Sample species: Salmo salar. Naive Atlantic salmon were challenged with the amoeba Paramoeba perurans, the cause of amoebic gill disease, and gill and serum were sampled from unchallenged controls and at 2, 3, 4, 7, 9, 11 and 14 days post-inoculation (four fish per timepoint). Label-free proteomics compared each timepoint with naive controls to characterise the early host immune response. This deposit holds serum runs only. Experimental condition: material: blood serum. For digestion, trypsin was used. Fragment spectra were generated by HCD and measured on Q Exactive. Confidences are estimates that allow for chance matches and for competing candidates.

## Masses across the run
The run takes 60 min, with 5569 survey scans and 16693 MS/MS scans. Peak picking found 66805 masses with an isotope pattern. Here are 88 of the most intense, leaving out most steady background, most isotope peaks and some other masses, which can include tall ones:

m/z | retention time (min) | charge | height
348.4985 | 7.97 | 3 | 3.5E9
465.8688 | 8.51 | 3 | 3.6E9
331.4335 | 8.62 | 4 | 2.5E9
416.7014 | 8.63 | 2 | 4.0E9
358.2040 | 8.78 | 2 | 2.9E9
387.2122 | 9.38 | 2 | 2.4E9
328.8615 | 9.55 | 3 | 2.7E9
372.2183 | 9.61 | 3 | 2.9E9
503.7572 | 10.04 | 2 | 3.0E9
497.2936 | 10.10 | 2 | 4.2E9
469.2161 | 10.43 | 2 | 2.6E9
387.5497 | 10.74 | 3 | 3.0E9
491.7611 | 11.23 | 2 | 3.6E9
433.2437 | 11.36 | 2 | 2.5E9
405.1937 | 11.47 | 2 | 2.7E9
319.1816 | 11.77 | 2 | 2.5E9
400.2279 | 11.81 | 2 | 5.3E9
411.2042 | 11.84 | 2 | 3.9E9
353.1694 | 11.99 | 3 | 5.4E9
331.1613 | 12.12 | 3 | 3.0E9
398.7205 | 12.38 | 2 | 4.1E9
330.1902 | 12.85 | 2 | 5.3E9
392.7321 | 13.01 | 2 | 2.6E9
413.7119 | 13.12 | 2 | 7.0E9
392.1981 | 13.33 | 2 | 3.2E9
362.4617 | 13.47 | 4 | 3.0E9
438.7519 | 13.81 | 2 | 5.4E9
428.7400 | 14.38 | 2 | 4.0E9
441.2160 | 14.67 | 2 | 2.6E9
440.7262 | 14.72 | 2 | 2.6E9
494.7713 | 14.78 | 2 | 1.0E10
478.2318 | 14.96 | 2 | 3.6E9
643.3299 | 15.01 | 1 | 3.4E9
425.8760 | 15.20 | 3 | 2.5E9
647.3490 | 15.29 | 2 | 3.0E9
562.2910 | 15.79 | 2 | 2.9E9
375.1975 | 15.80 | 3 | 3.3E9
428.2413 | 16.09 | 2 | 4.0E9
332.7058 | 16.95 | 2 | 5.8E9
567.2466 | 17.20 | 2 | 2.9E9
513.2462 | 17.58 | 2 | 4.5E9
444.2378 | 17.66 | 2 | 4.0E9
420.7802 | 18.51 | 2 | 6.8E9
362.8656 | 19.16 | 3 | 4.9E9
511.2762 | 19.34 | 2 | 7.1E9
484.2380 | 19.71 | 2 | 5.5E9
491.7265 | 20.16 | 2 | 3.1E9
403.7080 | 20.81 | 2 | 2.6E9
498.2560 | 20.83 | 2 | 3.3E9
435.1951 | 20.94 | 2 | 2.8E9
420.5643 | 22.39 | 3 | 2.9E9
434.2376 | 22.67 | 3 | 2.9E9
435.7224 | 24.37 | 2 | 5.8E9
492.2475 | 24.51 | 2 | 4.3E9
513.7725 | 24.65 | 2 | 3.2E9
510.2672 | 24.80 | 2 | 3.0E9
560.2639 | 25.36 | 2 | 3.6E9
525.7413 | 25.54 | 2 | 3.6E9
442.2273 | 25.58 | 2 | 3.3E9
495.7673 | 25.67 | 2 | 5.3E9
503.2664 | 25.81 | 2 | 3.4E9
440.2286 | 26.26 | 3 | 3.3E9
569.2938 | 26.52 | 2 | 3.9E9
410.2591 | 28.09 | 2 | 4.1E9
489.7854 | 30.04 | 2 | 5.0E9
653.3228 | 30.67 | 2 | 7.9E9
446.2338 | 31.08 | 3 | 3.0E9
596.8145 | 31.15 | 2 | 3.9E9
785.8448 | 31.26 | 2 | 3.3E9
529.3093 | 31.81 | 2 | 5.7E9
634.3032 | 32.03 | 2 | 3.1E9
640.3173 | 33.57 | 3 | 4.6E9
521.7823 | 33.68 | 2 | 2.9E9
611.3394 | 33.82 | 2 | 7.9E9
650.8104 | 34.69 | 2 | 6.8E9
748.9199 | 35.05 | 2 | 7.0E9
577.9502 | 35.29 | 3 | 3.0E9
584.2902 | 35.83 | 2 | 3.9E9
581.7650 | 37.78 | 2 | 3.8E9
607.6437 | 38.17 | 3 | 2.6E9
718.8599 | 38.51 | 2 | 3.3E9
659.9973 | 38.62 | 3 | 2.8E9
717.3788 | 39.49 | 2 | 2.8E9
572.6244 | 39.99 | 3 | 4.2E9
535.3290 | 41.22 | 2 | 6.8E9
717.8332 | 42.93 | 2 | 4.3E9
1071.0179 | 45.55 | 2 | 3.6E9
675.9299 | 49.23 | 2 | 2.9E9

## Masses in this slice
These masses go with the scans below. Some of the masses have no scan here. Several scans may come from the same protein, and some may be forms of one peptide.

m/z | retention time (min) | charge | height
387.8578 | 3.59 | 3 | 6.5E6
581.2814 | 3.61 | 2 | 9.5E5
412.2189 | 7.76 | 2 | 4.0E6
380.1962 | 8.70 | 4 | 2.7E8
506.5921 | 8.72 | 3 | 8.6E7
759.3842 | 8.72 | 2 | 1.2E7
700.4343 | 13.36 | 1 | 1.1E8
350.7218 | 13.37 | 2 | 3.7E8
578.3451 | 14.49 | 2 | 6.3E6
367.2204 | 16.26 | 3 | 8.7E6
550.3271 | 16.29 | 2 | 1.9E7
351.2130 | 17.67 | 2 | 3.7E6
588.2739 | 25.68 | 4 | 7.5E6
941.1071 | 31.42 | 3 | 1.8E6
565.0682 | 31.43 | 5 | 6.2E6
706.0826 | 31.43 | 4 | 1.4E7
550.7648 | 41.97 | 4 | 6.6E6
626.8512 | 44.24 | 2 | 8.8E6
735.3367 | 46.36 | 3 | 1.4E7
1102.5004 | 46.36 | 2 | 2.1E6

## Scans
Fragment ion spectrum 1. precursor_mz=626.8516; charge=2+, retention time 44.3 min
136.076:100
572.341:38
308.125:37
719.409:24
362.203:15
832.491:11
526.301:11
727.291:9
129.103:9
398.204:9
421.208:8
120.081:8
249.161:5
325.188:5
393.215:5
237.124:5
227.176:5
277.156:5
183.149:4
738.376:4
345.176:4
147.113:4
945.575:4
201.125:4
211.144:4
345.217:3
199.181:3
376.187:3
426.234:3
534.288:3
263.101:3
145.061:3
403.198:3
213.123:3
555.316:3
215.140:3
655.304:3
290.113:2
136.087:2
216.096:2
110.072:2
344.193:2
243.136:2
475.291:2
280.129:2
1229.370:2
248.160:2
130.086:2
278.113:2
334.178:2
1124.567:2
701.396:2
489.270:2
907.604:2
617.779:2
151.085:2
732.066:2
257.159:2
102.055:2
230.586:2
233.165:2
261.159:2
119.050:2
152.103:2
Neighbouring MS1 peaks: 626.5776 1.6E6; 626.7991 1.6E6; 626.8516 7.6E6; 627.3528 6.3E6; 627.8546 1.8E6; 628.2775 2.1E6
Fragment assignments: 147.113 [y1 +K], 248.160 [y2 +T], 362.203 [y3 +N], 475.291 [y4 +I], 572.341 [y5 +P], 719.409 [y6 +F], 832.491 [y7 +L], 945.575 [y8 +L], 145.061 [b2 +SG], 308.125 [b3 +Y], 421.208 [b4 +L], 534.288 [b5 +L], 129.103 [y1-18], 130.086 [y1-17], 344.193 [y3-18], 345.176 [y3-17], 555.316 [y5-17], 701.396 [y6-18], 290.113 [b3-18], 403.198 [b4-18], 280.129 [a3], 393.215 [a4], 183.149 [int. PI-28], 199.181 [int. LL-28], 211.144 [int. PI], 216.096 [int. NT], 227.176 [int. LL], 233.165 [int. LF-28], 249.161 [int. YL-28], 261.159 [int. LF], 277.156 [int. YL], 325.188 [int. PIN], 334.178 [int. GYL], 426.234 [int. PINT], 120.081 [immonium F], 136.076 [immonium Y]
Ranked matches:
* SGYLLFPINTK, confident
Protein: Cerebellin-2 (LOC123727253, A0ABM3CYA5)

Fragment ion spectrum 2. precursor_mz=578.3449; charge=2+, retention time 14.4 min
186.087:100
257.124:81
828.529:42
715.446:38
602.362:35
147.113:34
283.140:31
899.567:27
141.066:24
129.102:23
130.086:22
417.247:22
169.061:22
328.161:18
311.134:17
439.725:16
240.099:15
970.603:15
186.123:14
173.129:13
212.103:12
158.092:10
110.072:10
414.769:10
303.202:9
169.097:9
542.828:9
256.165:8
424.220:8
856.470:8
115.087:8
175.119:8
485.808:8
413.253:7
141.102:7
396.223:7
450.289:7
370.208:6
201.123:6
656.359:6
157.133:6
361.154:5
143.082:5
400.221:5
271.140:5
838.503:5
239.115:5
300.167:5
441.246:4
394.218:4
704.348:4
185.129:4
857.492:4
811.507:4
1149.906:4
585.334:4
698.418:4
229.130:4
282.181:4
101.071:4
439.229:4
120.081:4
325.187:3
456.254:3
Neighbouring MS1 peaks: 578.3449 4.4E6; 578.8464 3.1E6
Fragment assignments: 147.113 [y1 +K], 303.202 [y3 +GV], 417.247 [y4 +N], 602.362 [y5 +K[+57.0215]], 715.446 [y6 +L], 828.529 [y7 +L], 414.769 [y7(2+)], 899.567 [y8 +A], 450.289 [y8(2+)], 970.603 [y9 +A], 485.808 [y9(2+)], 542.828 [y10(2+) +N], 186.087 [b2 +AN], 257.124 [b3 +A], 328.161 [b4 +A], 441.246 [b5 +L], 129.102 [y1-18], 130.086 [y1-17], 400.221 [y4-17], 585.334 [y5-17], 698.418 [y6-17], 811.507 [y7-17], 169.061 [b2-17], 239.115 [b3-18], 240.099 [b3-17], 311.134 [b4-17], 424.220 [b5-17], 158.092 [a2], 229.130 [a3], 300.167 [a4], 413.253 [a5], 115.087 [int. AA-28], 143.082 [int. AA], 157.133 [int. AL-28], 185.129 [int. AL], 256.165 [int. AAL], 271.140 [int. NGV], 370.208 [int. NAAL], 456.254 [int. K[+57.0215]NGV]
Ranked matches:
* ANAALLK[+57.0215]NGVK, fairly confident
Protein: Cerebellin-2 (LOC123727253, A0ABM3CYA5)

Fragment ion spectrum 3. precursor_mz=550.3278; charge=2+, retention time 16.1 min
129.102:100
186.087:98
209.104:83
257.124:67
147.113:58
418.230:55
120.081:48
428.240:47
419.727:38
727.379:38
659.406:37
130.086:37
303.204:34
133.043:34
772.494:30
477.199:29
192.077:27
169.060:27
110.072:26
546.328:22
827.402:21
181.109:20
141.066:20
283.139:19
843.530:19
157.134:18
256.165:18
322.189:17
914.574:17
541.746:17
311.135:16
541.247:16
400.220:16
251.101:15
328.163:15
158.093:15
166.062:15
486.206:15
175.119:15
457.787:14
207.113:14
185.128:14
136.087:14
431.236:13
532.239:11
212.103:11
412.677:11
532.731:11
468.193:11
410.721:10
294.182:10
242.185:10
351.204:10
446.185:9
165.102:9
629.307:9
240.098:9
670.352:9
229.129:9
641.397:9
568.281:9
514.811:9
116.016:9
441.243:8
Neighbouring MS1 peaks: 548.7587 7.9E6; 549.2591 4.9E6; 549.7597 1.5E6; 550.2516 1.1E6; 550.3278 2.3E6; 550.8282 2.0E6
Relative to scan 2, this peptide measures about 56.03 Da lighter. The peaks in common include that scan's b2, b3, b4, b5, y1 and y3. Moved by the same mass: that scan's y5 to 546.328, y6 to 659.406, y7 to 772.494, y8 to 843.530, y9 to 914.574.
Fragment assignments: 147.113 [y1 +K], 303.204 [y3 +GV], 418.230 [y4 +N[+0.9840]], 546.328 [y5 +K], 659.406 [y6 +L], 772.494 [y7 +L], 843.530 [y8 +A], 914.574 [y9 +A], 457.787 [y9(2+)], 514.811 [y10(2+) +N], 186.087 [b2 +AN], 257.124 [b3 +A], 328.163 [b4 +A], 441.243 [b5 +L], 129.102 [y1-18], 130.086 [y1-17], 400.220 [y4-18], 169.060 [b2-17], 240.098 [b3-17], 311.135 [b4-17], 158.093 [a2], 229.129 [a3], 256.165 [int. AAL]
Ranked matches:
* ANAALLKN[+0.9840]GVK, confident
Protein: Cerebellin-2 (LOC123727253, A0ABM3CYA5)

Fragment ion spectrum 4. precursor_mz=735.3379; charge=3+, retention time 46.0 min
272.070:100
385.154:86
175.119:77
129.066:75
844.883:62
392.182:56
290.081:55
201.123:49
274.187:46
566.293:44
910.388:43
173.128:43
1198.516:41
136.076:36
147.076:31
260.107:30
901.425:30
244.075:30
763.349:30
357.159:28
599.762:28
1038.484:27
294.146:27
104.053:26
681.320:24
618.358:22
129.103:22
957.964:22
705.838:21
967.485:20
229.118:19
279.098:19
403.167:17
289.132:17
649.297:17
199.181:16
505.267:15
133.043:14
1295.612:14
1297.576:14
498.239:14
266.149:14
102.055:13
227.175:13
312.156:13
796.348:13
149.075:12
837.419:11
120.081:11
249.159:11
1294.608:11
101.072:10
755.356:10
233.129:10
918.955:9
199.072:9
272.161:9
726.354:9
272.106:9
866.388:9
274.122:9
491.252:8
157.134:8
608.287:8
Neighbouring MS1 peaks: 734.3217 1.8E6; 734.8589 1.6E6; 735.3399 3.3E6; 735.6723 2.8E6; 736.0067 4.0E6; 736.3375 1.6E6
Fragment assignments: 175.119 [y1 +R], 274.187 [y2 +V], 566.293 [y4 +YE], 681.320 [y5 +D], 796.348 [y6 +D], 910.388 [y7 +N], 1038.484 [y8 +K], 1198.516 [y9 +C[+57.0215]], 599.762 [y9(2+)], 1297.576 [y10 +V], 649.297 [y10(2+)], 705.838 [y11(2+) +L], 763.349 [y12(2+) +D], 844.883 [y13(2+) +Y], 901.425 [y14(2+) +L], 957.964 [y15(2+) +L], 290.081 [b2 +EC[+57.0215]], 403.167 [b3 +L], 1294.608 [b10], 272.070 [b2-18], 385.154 [b3-18], 498.239 [b4-18], 102.055 [a1], 199.181 [int. LL-28], 201.123 [int. DL-28], 227.175 [int. LL], 229.118 [int. DL], 260.107 [int. VC[+57.0215]], 274.122 [int. C[+57.0215]L], 279.098 [int. YD], 289.132 [int. C[+57.0215]K], 392.182 [int. LYD], 491.252 [int. YDLV], 505.267 [int. LLYD], 133.043 [immonium C(cam)], 136.076 [immonium Y], 1295.612 [b10 isotope]
Ranked matches:
* EC[+57.0215]LLYDLVC[+57.0215]KNDDYEVR, confident
Protein: Heme-binding protein 1 (HEBP2, B5XAZ1)

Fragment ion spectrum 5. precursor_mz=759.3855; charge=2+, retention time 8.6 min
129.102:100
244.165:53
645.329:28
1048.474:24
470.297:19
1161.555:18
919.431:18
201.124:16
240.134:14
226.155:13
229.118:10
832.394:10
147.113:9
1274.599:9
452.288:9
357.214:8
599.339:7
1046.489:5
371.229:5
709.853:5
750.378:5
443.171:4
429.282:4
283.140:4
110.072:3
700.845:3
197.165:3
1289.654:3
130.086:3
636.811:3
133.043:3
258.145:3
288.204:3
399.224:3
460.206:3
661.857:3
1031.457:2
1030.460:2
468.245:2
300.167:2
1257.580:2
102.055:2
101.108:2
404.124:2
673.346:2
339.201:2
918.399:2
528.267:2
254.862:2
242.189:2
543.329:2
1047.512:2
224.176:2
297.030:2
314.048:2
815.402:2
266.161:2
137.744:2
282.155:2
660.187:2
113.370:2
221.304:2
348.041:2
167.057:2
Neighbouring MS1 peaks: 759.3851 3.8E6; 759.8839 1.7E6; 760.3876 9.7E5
Fragment assignments: 147.113 [y1 +K], 244.165 [y2 +P], 429.282 [y4 +GK], 543.329 [y5 +N], 832.394 [y7 +EC[+57.0215]], 919.431 [y8 +S], 1048.474 [y9 +E], 1161.555 [y10 +L], 1289.654 [y11 +K], 645.329 [y11(2+)], 709.853 [y12(2+) +E], 229.118 [b2 +VE], 357.214 [b3 +K], 470.297 [b4 +L], 599.339 [b5 +E], 1274.599 [b11], 129.102 [y1-18], 130.086 [y1-17], 226.155 [y2-18], 1030.460 [y9-18], 1031.457 [y9-17], 636.811 [y11-17(2+)], 700.845 [y12-18(2+)], 339.201 [b3-18], 452.288 [b4-18], 1257.580 [b11-17], 201.124 [a2], 750.378 [precursor-18(2+)], 240.134 [int. EK-18], 242.189 [int. KL], 258.145 [int. EK], 300.167 [int. NGK], 371.229 [int. EKL], 404.124 [int. EC[+57.0215]N], 101.108 [immonium K], 102.055 [immonium E], 133.043 [immonium C(cam)]
Ranked matches:
* VEKLESEC[+57.0215]NGKPK, confident
Protein: Cerebellin-2 (LOC123727253, A0ABM3CYA5)

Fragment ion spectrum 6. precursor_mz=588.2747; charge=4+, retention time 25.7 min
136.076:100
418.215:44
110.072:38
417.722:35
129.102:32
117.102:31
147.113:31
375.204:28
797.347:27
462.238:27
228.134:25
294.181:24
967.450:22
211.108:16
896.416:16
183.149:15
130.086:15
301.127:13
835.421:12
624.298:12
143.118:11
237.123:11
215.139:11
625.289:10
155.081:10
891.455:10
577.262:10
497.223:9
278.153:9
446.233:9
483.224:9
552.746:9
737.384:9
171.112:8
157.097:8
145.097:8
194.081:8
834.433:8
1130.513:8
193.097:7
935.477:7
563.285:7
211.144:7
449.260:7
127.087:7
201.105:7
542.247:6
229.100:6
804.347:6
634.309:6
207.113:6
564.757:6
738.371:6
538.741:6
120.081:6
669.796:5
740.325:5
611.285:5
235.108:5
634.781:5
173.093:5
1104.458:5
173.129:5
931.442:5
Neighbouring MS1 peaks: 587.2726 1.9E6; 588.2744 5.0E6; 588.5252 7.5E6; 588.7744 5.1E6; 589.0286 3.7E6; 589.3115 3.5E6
Fragment assignments: 147.113 [y1 +K], 278.153 [y2 +M], 375.204 [y3 +P], 462.238 [y4 +S], 577.262 [y5 +D], 740.325 [y6 +Y], 797.347 [y7 +G], 896.416 [y8 +V], 967.450 [y9 +A], 1130.513 [y10 +Y], 228.134 [b2 +VQ], 563.285 [b5 +ATY], 129.102 [y1-18], 130.086 [y1-17], 625.289 [y11-18(2+)], 211.108 [b2-17], 143.118 [int. AV-28], 145.097 [int. AT-28], 155.081 [int. AT-18], 157.097 [int. VG], 171.112 [int. AV], 173.093 [int. AT], 201.105 [int. PM-28], 207.113 [int. YA-28], 229.100 [int. PM], 235.108 [int. YA], 301.127 [int. YH], 110.072 [immonium H], 136.076 [immonium Y]
Ranked matches:
* VQATYNKDYHYAVGYDSPMK, confident
Protein: Heme-binding protein 1 (HEBP2, B5XAZ1)

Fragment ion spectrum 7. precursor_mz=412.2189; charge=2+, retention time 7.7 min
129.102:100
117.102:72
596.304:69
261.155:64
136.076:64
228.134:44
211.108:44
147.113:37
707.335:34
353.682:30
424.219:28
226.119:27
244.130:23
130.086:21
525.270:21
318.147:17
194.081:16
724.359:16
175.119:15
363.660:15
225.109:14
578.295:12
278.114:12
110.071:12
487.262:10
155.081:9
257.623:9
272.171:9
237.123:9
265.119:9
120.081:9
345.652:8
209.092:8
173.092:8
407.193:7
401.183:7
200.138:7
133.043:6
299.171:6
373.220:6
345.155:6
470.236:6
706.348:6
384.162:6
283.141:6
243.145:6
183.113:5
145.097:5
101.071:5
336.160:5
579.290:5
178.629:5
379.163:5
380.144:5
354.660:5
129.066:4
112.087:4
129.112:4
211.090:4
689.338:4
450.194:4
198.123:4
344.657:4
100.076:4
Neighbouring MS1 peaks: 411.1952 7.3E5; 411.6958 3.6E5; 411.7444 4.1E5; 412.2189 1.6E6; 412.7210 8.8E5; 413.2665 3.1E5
Fragment assignments: 147.113 [y1 +K], 261.155 [y2 +N], 424.219 [y3 +Y], 525.270 [y4 +T], 596.304 [y5 +A], 724.359 [y6 +Q], 228.134 [b2 +VQ], 299.171 [b3 +A], 129.102 [y1-18], 130.086 [y1-17], 243.145 [y2-18], 244.130 [y2-17], 407.193 [y3-17], 578.295 [y5-18], 706.348 [y6-18], 707.335 [y6-17], 353.682 [y6-18(2+)], 211.108 [b2-17], 200.138 [a2], 145.097 [int. AT-28], 155.081 [int. AT-18], 173.092 [int. AT], 237.123 [int. TY-28], 265.119 [int. TY], 278.114 [int. YN], 379.163 [int. TYN], 101.071 [immonium Q], 136.076 [immonium Y]
Ranked matches:
* VQATYNK, confident
Protein: Heme-binding protein 1 (HEBP2, B5XAZ1)

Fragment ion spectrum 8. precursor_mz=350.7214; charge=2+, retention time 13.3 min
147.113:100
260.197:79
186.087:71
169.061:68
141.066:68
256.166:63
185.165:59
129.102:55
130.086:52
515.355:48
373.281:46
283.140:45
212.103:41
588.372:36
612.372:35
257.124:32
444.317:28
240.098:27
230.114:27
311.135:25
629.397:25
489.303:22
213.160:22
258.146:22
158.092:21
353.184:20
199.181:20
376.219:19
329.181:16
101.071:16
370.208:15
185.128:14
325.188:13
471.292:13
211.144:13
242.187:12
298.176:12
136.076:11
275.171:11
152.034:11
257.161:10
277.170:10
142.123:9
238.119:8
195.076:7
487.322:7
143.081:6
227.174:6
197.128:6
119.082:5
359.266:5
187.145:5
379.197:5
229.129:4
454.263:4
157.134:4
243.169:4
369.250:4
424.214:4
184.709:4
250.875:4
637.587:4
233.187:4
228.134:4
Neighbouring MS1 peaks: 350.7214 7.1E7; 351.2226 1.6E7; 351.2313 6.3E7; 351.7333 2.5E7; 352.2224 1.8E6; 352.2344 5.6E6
Against scan 2, the neutral mass is about 455.25 Da lighter. Shared peaks include scan 2's b2, b3 and y1. Moved by the same mass: that scan's y6 to 260.197 (y2 here), y7 to 373.281 (y3 here), y8 to 444.317 (y4 here), y9 to 515.355 (y5 here).
Fragment assignments: 147.113 [y1 +K], 260.197 [y2 +L], 373.281 [y3 +L], 444.317 [y4 +A], 515.355 [y5 +A], 629.397 [y6 +N], 186.087 [b2 +AN], 257.124 [b3 +A], 129.102 [y1-18], 130.086 [y1-17], 242.187 [y2-18], 243.169 [y2-17], 612.372 [y6-17], 169.061 [b2-17], 240.098 [b3-17], 311.135 [b4-17], 424.214 [b5-17], 158.092 [a2], 229.129 [a3], 143.081 [int. AA], 157.134 [int. AL-28], 185.128 [int. AL], 199.181 [int. LL-28], 227.174 [int. LL], 256.166 [int. AAL], 369.250 [int. AALL], 370.208 [int. NAAL]
Ranked matches:
* ANAALLK, confident
Protein: Cerebellin-2 (LOC123727253, A0ABM3CYA5)

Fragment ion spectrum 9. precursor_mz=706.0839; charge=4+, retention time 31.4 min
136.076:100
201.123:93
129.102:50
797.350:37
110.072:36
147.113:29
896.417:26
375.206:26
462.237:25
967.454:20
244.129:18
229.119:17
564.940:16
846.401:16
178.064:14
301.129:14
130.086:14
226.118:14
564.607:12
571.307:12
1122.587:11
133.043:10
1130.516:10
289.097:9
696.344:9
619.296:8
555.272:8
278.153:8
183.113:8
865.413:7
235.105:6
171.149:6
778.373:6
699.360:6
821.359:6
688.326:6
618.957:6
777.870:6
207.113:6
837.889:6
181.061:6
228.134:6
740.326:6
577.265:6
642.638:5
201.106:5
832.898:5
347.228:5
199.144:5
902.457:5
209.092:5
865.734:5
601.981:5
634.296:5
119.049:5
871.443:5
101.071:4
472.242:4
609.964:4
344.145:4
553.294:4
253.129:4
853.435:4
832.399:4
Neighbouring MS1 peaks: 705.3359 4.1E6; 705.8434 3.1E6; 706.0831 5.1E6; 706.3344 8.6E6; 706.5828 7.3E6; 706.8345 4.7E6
Compared with scan 6, the neutral mass is about 471.24 Da heavier. Shared peaks include that scan's y3, y4, y5, y6, y7, y8, y9 and y10. Shifted by that mass: that scan's b2 to 699.360 (b6 here).
Fragment assignments: 147.113 [y1 +K], 278.153 [y2 +M], 375.206 [y3 +P], 462.237 [y4 +S], 577.265 [y5 +D], 740.326 [y6 +Y], 797.350 [y7 +G], 896.417 [y8 +V], 967.454 [y9 +A], 1130.516 [y10 +Y], 634.296 [y11(2+) +H], 229.119 [b2 +DL], 344.145 [b3 +D], 472.242 [b4 +K], 571.307 [b5 +V], 699.360 [b6 +Q], 871.443 [b8 +AT], 696.344 [b12(2+)], 777.870 [b13(2+) +Y], 846.401 [b14(2+) +H], 564.607 [b14(3+)], 618.957 [b15(3+) +Y], 642.638 [b16(3+) +A], 129.102 [y1-18], 130.086 [y1-17], 553.294 [b5-18], 853.435 [b8-18], 837.889 [b14-17(2+)], 201.123 [a2], 228.134 [int. VQ], 244.129 [int. DK], 301.129 [int. YH], 101.071 [immonium Q], 110.072 [immonium H], 136.076 [immonium Y], 564.940 [b14(3+) isotope], 619.296 [b15(3+) isotope], 778.373 [b13(2+) isotope]
Ranked matches:
* DLDKVQATYNKDYHYAVGYDSPMK, confident
Protein: Heme-binding protein 1 (HEBP2, B5XAZ1)

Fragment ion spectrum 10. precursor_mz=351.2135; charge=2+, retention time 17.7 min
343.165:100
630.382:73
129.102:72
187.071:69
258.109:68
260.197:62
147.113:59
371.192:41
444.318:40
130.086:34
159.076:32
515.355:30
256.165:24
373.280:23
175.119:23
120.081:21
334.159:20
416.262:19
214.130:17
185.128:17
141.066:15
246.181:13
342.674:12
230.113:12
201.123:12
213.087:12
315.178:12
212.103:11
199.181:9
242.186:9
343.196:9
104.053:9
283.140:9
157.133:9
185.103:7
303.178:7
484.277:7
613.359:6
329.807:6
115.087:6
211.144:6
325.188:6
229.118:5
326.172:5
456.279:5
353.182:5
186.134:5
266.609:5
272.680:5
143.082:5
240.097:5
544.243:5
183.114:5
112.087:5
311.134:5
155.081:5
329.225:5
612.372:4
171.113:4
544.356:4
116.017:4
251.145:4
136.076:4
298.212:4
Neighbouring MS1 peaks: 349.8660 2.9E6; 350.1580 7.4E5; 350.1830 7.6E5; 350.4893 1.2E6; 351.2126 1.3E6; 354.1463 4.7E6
Against scan 8, the neutral mass is about 0.98 Da heavier. The peaks in common include that scan's y1, y2, y3, y4 and y5. Moved by the same mass: scan 8's b2 to 187.071, b3 to 258.109, y6 to 630.382.
Fragment assignments: 147.113 [y1 +K], 260.197 [y2 +L], 373.280 [y3 +L], 444.318 [y4 +A], 515.355 [y5 +A], 630.382 [y6 +N[+0.9840]], 187.071 [b2 +AN[+0.9840]], 258.109 [b3 +A], 129.102 [y1-18], 130.086 [y1-17], 242.186 [y2-18], 613.359 [y6-17], 240.097 [b3-18], 311.134 [b4-18], 159.076 [a2], 230.113 [a3], 115.087 [int. AA-28], 143.082 [int. AA], 157.133 [int. AL-28], 185.128 [int. AL], 256.165 [int. AAL], 298.212 [int. ALL], 371.192 [int. N[+0.9840]AAL]
Ranked matches:
* AN[+0.9840]AALLK, confident
Protein: Cerebellin-2 (LOC123727253, A0ABM3CYA5)

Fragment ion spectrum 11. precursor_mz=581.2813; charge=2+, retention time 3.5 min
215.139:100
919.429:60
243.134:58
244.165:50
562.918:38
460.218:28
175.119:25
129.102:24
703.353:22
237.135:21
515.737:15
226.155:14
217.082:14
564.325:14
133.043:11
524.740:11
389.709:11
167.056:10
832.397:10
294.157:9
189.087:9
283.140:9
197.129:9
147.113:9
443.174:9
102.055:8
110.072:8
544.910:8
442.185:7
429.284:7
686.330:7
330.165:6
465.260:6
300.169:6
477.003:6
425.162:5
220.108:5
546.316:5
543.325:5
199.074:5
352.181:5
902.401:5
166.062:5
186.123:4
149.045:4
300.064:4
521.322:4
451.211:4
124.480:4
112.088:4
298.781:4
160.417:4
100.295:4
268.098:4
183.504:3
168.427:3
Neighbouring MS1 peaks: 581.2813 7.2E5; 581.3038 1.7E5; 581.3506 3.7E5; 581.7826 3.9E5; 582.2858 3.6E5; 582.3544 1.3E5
Relative to scan 5, this peptide measures about 356.21 Da lighter. Recurring here: that scan's y1, y2, y4, y5, y7 and y8. Moved by the same mass: scan 5's b5 to 243.134 (b2 here).
Fragment assignments: 147.113 [y1 +K], 244.165 [y2 +P], 429.284 [y4 +GK], 543.325 [y5 +N], 703.353 [y6 +C[+57.0215]], 352.181 [y6(2+)], 832.397 [y7 +E], 919.429 [y8 +S], 460.218 [y8(2+)], 524.740 [y9(2+) +E], 243.134 [b2 +LE], 330.165 [b3 +S], 129.102 [y1-18], 226.155 [y2-18], 686.330 [y6-17], 902.401 [y8-17], 451.211 [y8-18(2+)], 515.737 [y9-18(2+)], 215.139 [a2], 186.123 [int. GK], 189.087 [int. ES-28], 217.082 [int. ES], 300.169 [int. NGK], 102.055 [immonium E], 133.043 [immonium C(cam)]
Ranked matches:
* LESEC[+57.0215]NGKPK, confident
Protein: Cerebellin-2 (LOC123727253, A0ABM3CYA5)

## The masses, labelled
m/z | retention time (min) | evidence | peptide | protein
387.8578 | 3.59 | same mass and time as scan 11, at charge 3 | LESEC[+57.0215]NGKPK | Cerebellin-2 (A0ABM3CYA5)
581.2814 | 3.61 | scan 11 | LESEC[+57.0215]NGKPK | Cerebellin-2 (A0ABM3CYA5)
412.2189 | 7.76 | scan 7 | VQATYNK | HEBP2
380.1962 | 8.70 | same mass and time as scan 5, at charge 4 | VEKLESEC[+57.0215]NGKPK | Cerebellin-2 (A0ABM3CYA5)
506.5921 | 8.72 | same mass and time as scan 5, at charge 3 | VEKLESEC[+57.0215]NGKPK | Cerebellin-2 (A0ABM3CYA5)
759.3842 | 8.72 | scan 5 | VEKLESEC[+57.0215]NGKPK | Cerebellin-2 (A0ABM3CYA5)
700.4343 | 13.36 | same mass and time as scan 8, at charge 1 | ANAALLK | Cerebellin-2 (A0ABM3CYA5)
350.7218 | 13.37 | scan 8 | ANAALLK | Cerebellin-2 (A0ABM3CYA5)
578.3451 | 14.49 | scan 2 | ANAALLK[+57.0215]NGVK | Cerebellin-2 (A0ABM3CYA5)
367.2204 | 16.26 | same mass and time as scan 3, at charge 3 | ANAALLKN[+0.9840]GVK | Cerebellin-2 (A0ABM3CYA5)
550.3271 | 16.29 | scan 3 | ANAALLKN[+0.9840]GVK | Cerebellin-2 (A0ABM3CYA5)
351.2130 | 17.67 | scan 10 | AN[+0.9840]AALLK | Cerebellin-2 (A0ABM3CYA5)
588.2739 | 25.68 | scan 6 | VQATYNKDYHYAVGYDSPMK | HEBP2
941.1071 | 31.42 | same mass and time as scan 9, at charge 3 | DLDKVQATYNKDYHYAVGYDSPMK | HEBP2
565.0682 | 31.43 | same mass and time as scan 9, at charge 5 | DLDKVQATYNKDYHYAVGYDSPMK | HEBP2
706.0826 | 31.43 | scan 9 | DLDKVQATYNKDYHYAVGYDSPMK | HEBP2
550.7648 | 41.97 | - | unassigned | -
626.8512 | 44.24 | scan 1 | SGYLLFPINTK | Cerebellin-2 (A0ABM3CYA5)
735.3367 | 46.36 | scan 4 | EC[+57.0215]LLYDLVC[+57.0215]KNDDYEVR | HEBP2
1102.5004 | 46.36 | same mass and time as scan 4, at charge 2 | EC[+57.0215]LLYDLVC[+57.0215]KNDDYEVR | HEBP2

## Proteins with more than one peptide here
- Scans 1, 2, 3, 5, 8, 10 and 11: 5 peptides of Cerebellin-2 (LOC123727253, A0ABM3CYA5). These scans cover residues 78-90, 157-167 and 219-229 of its 229 residues.
- Scans 4, 6, 7 and 9: 4 peptides of Heme-binding protein 1 (HEBP2, B5XAZ1). These scans cover residues 34-50 and 170-193 of its 215 residues.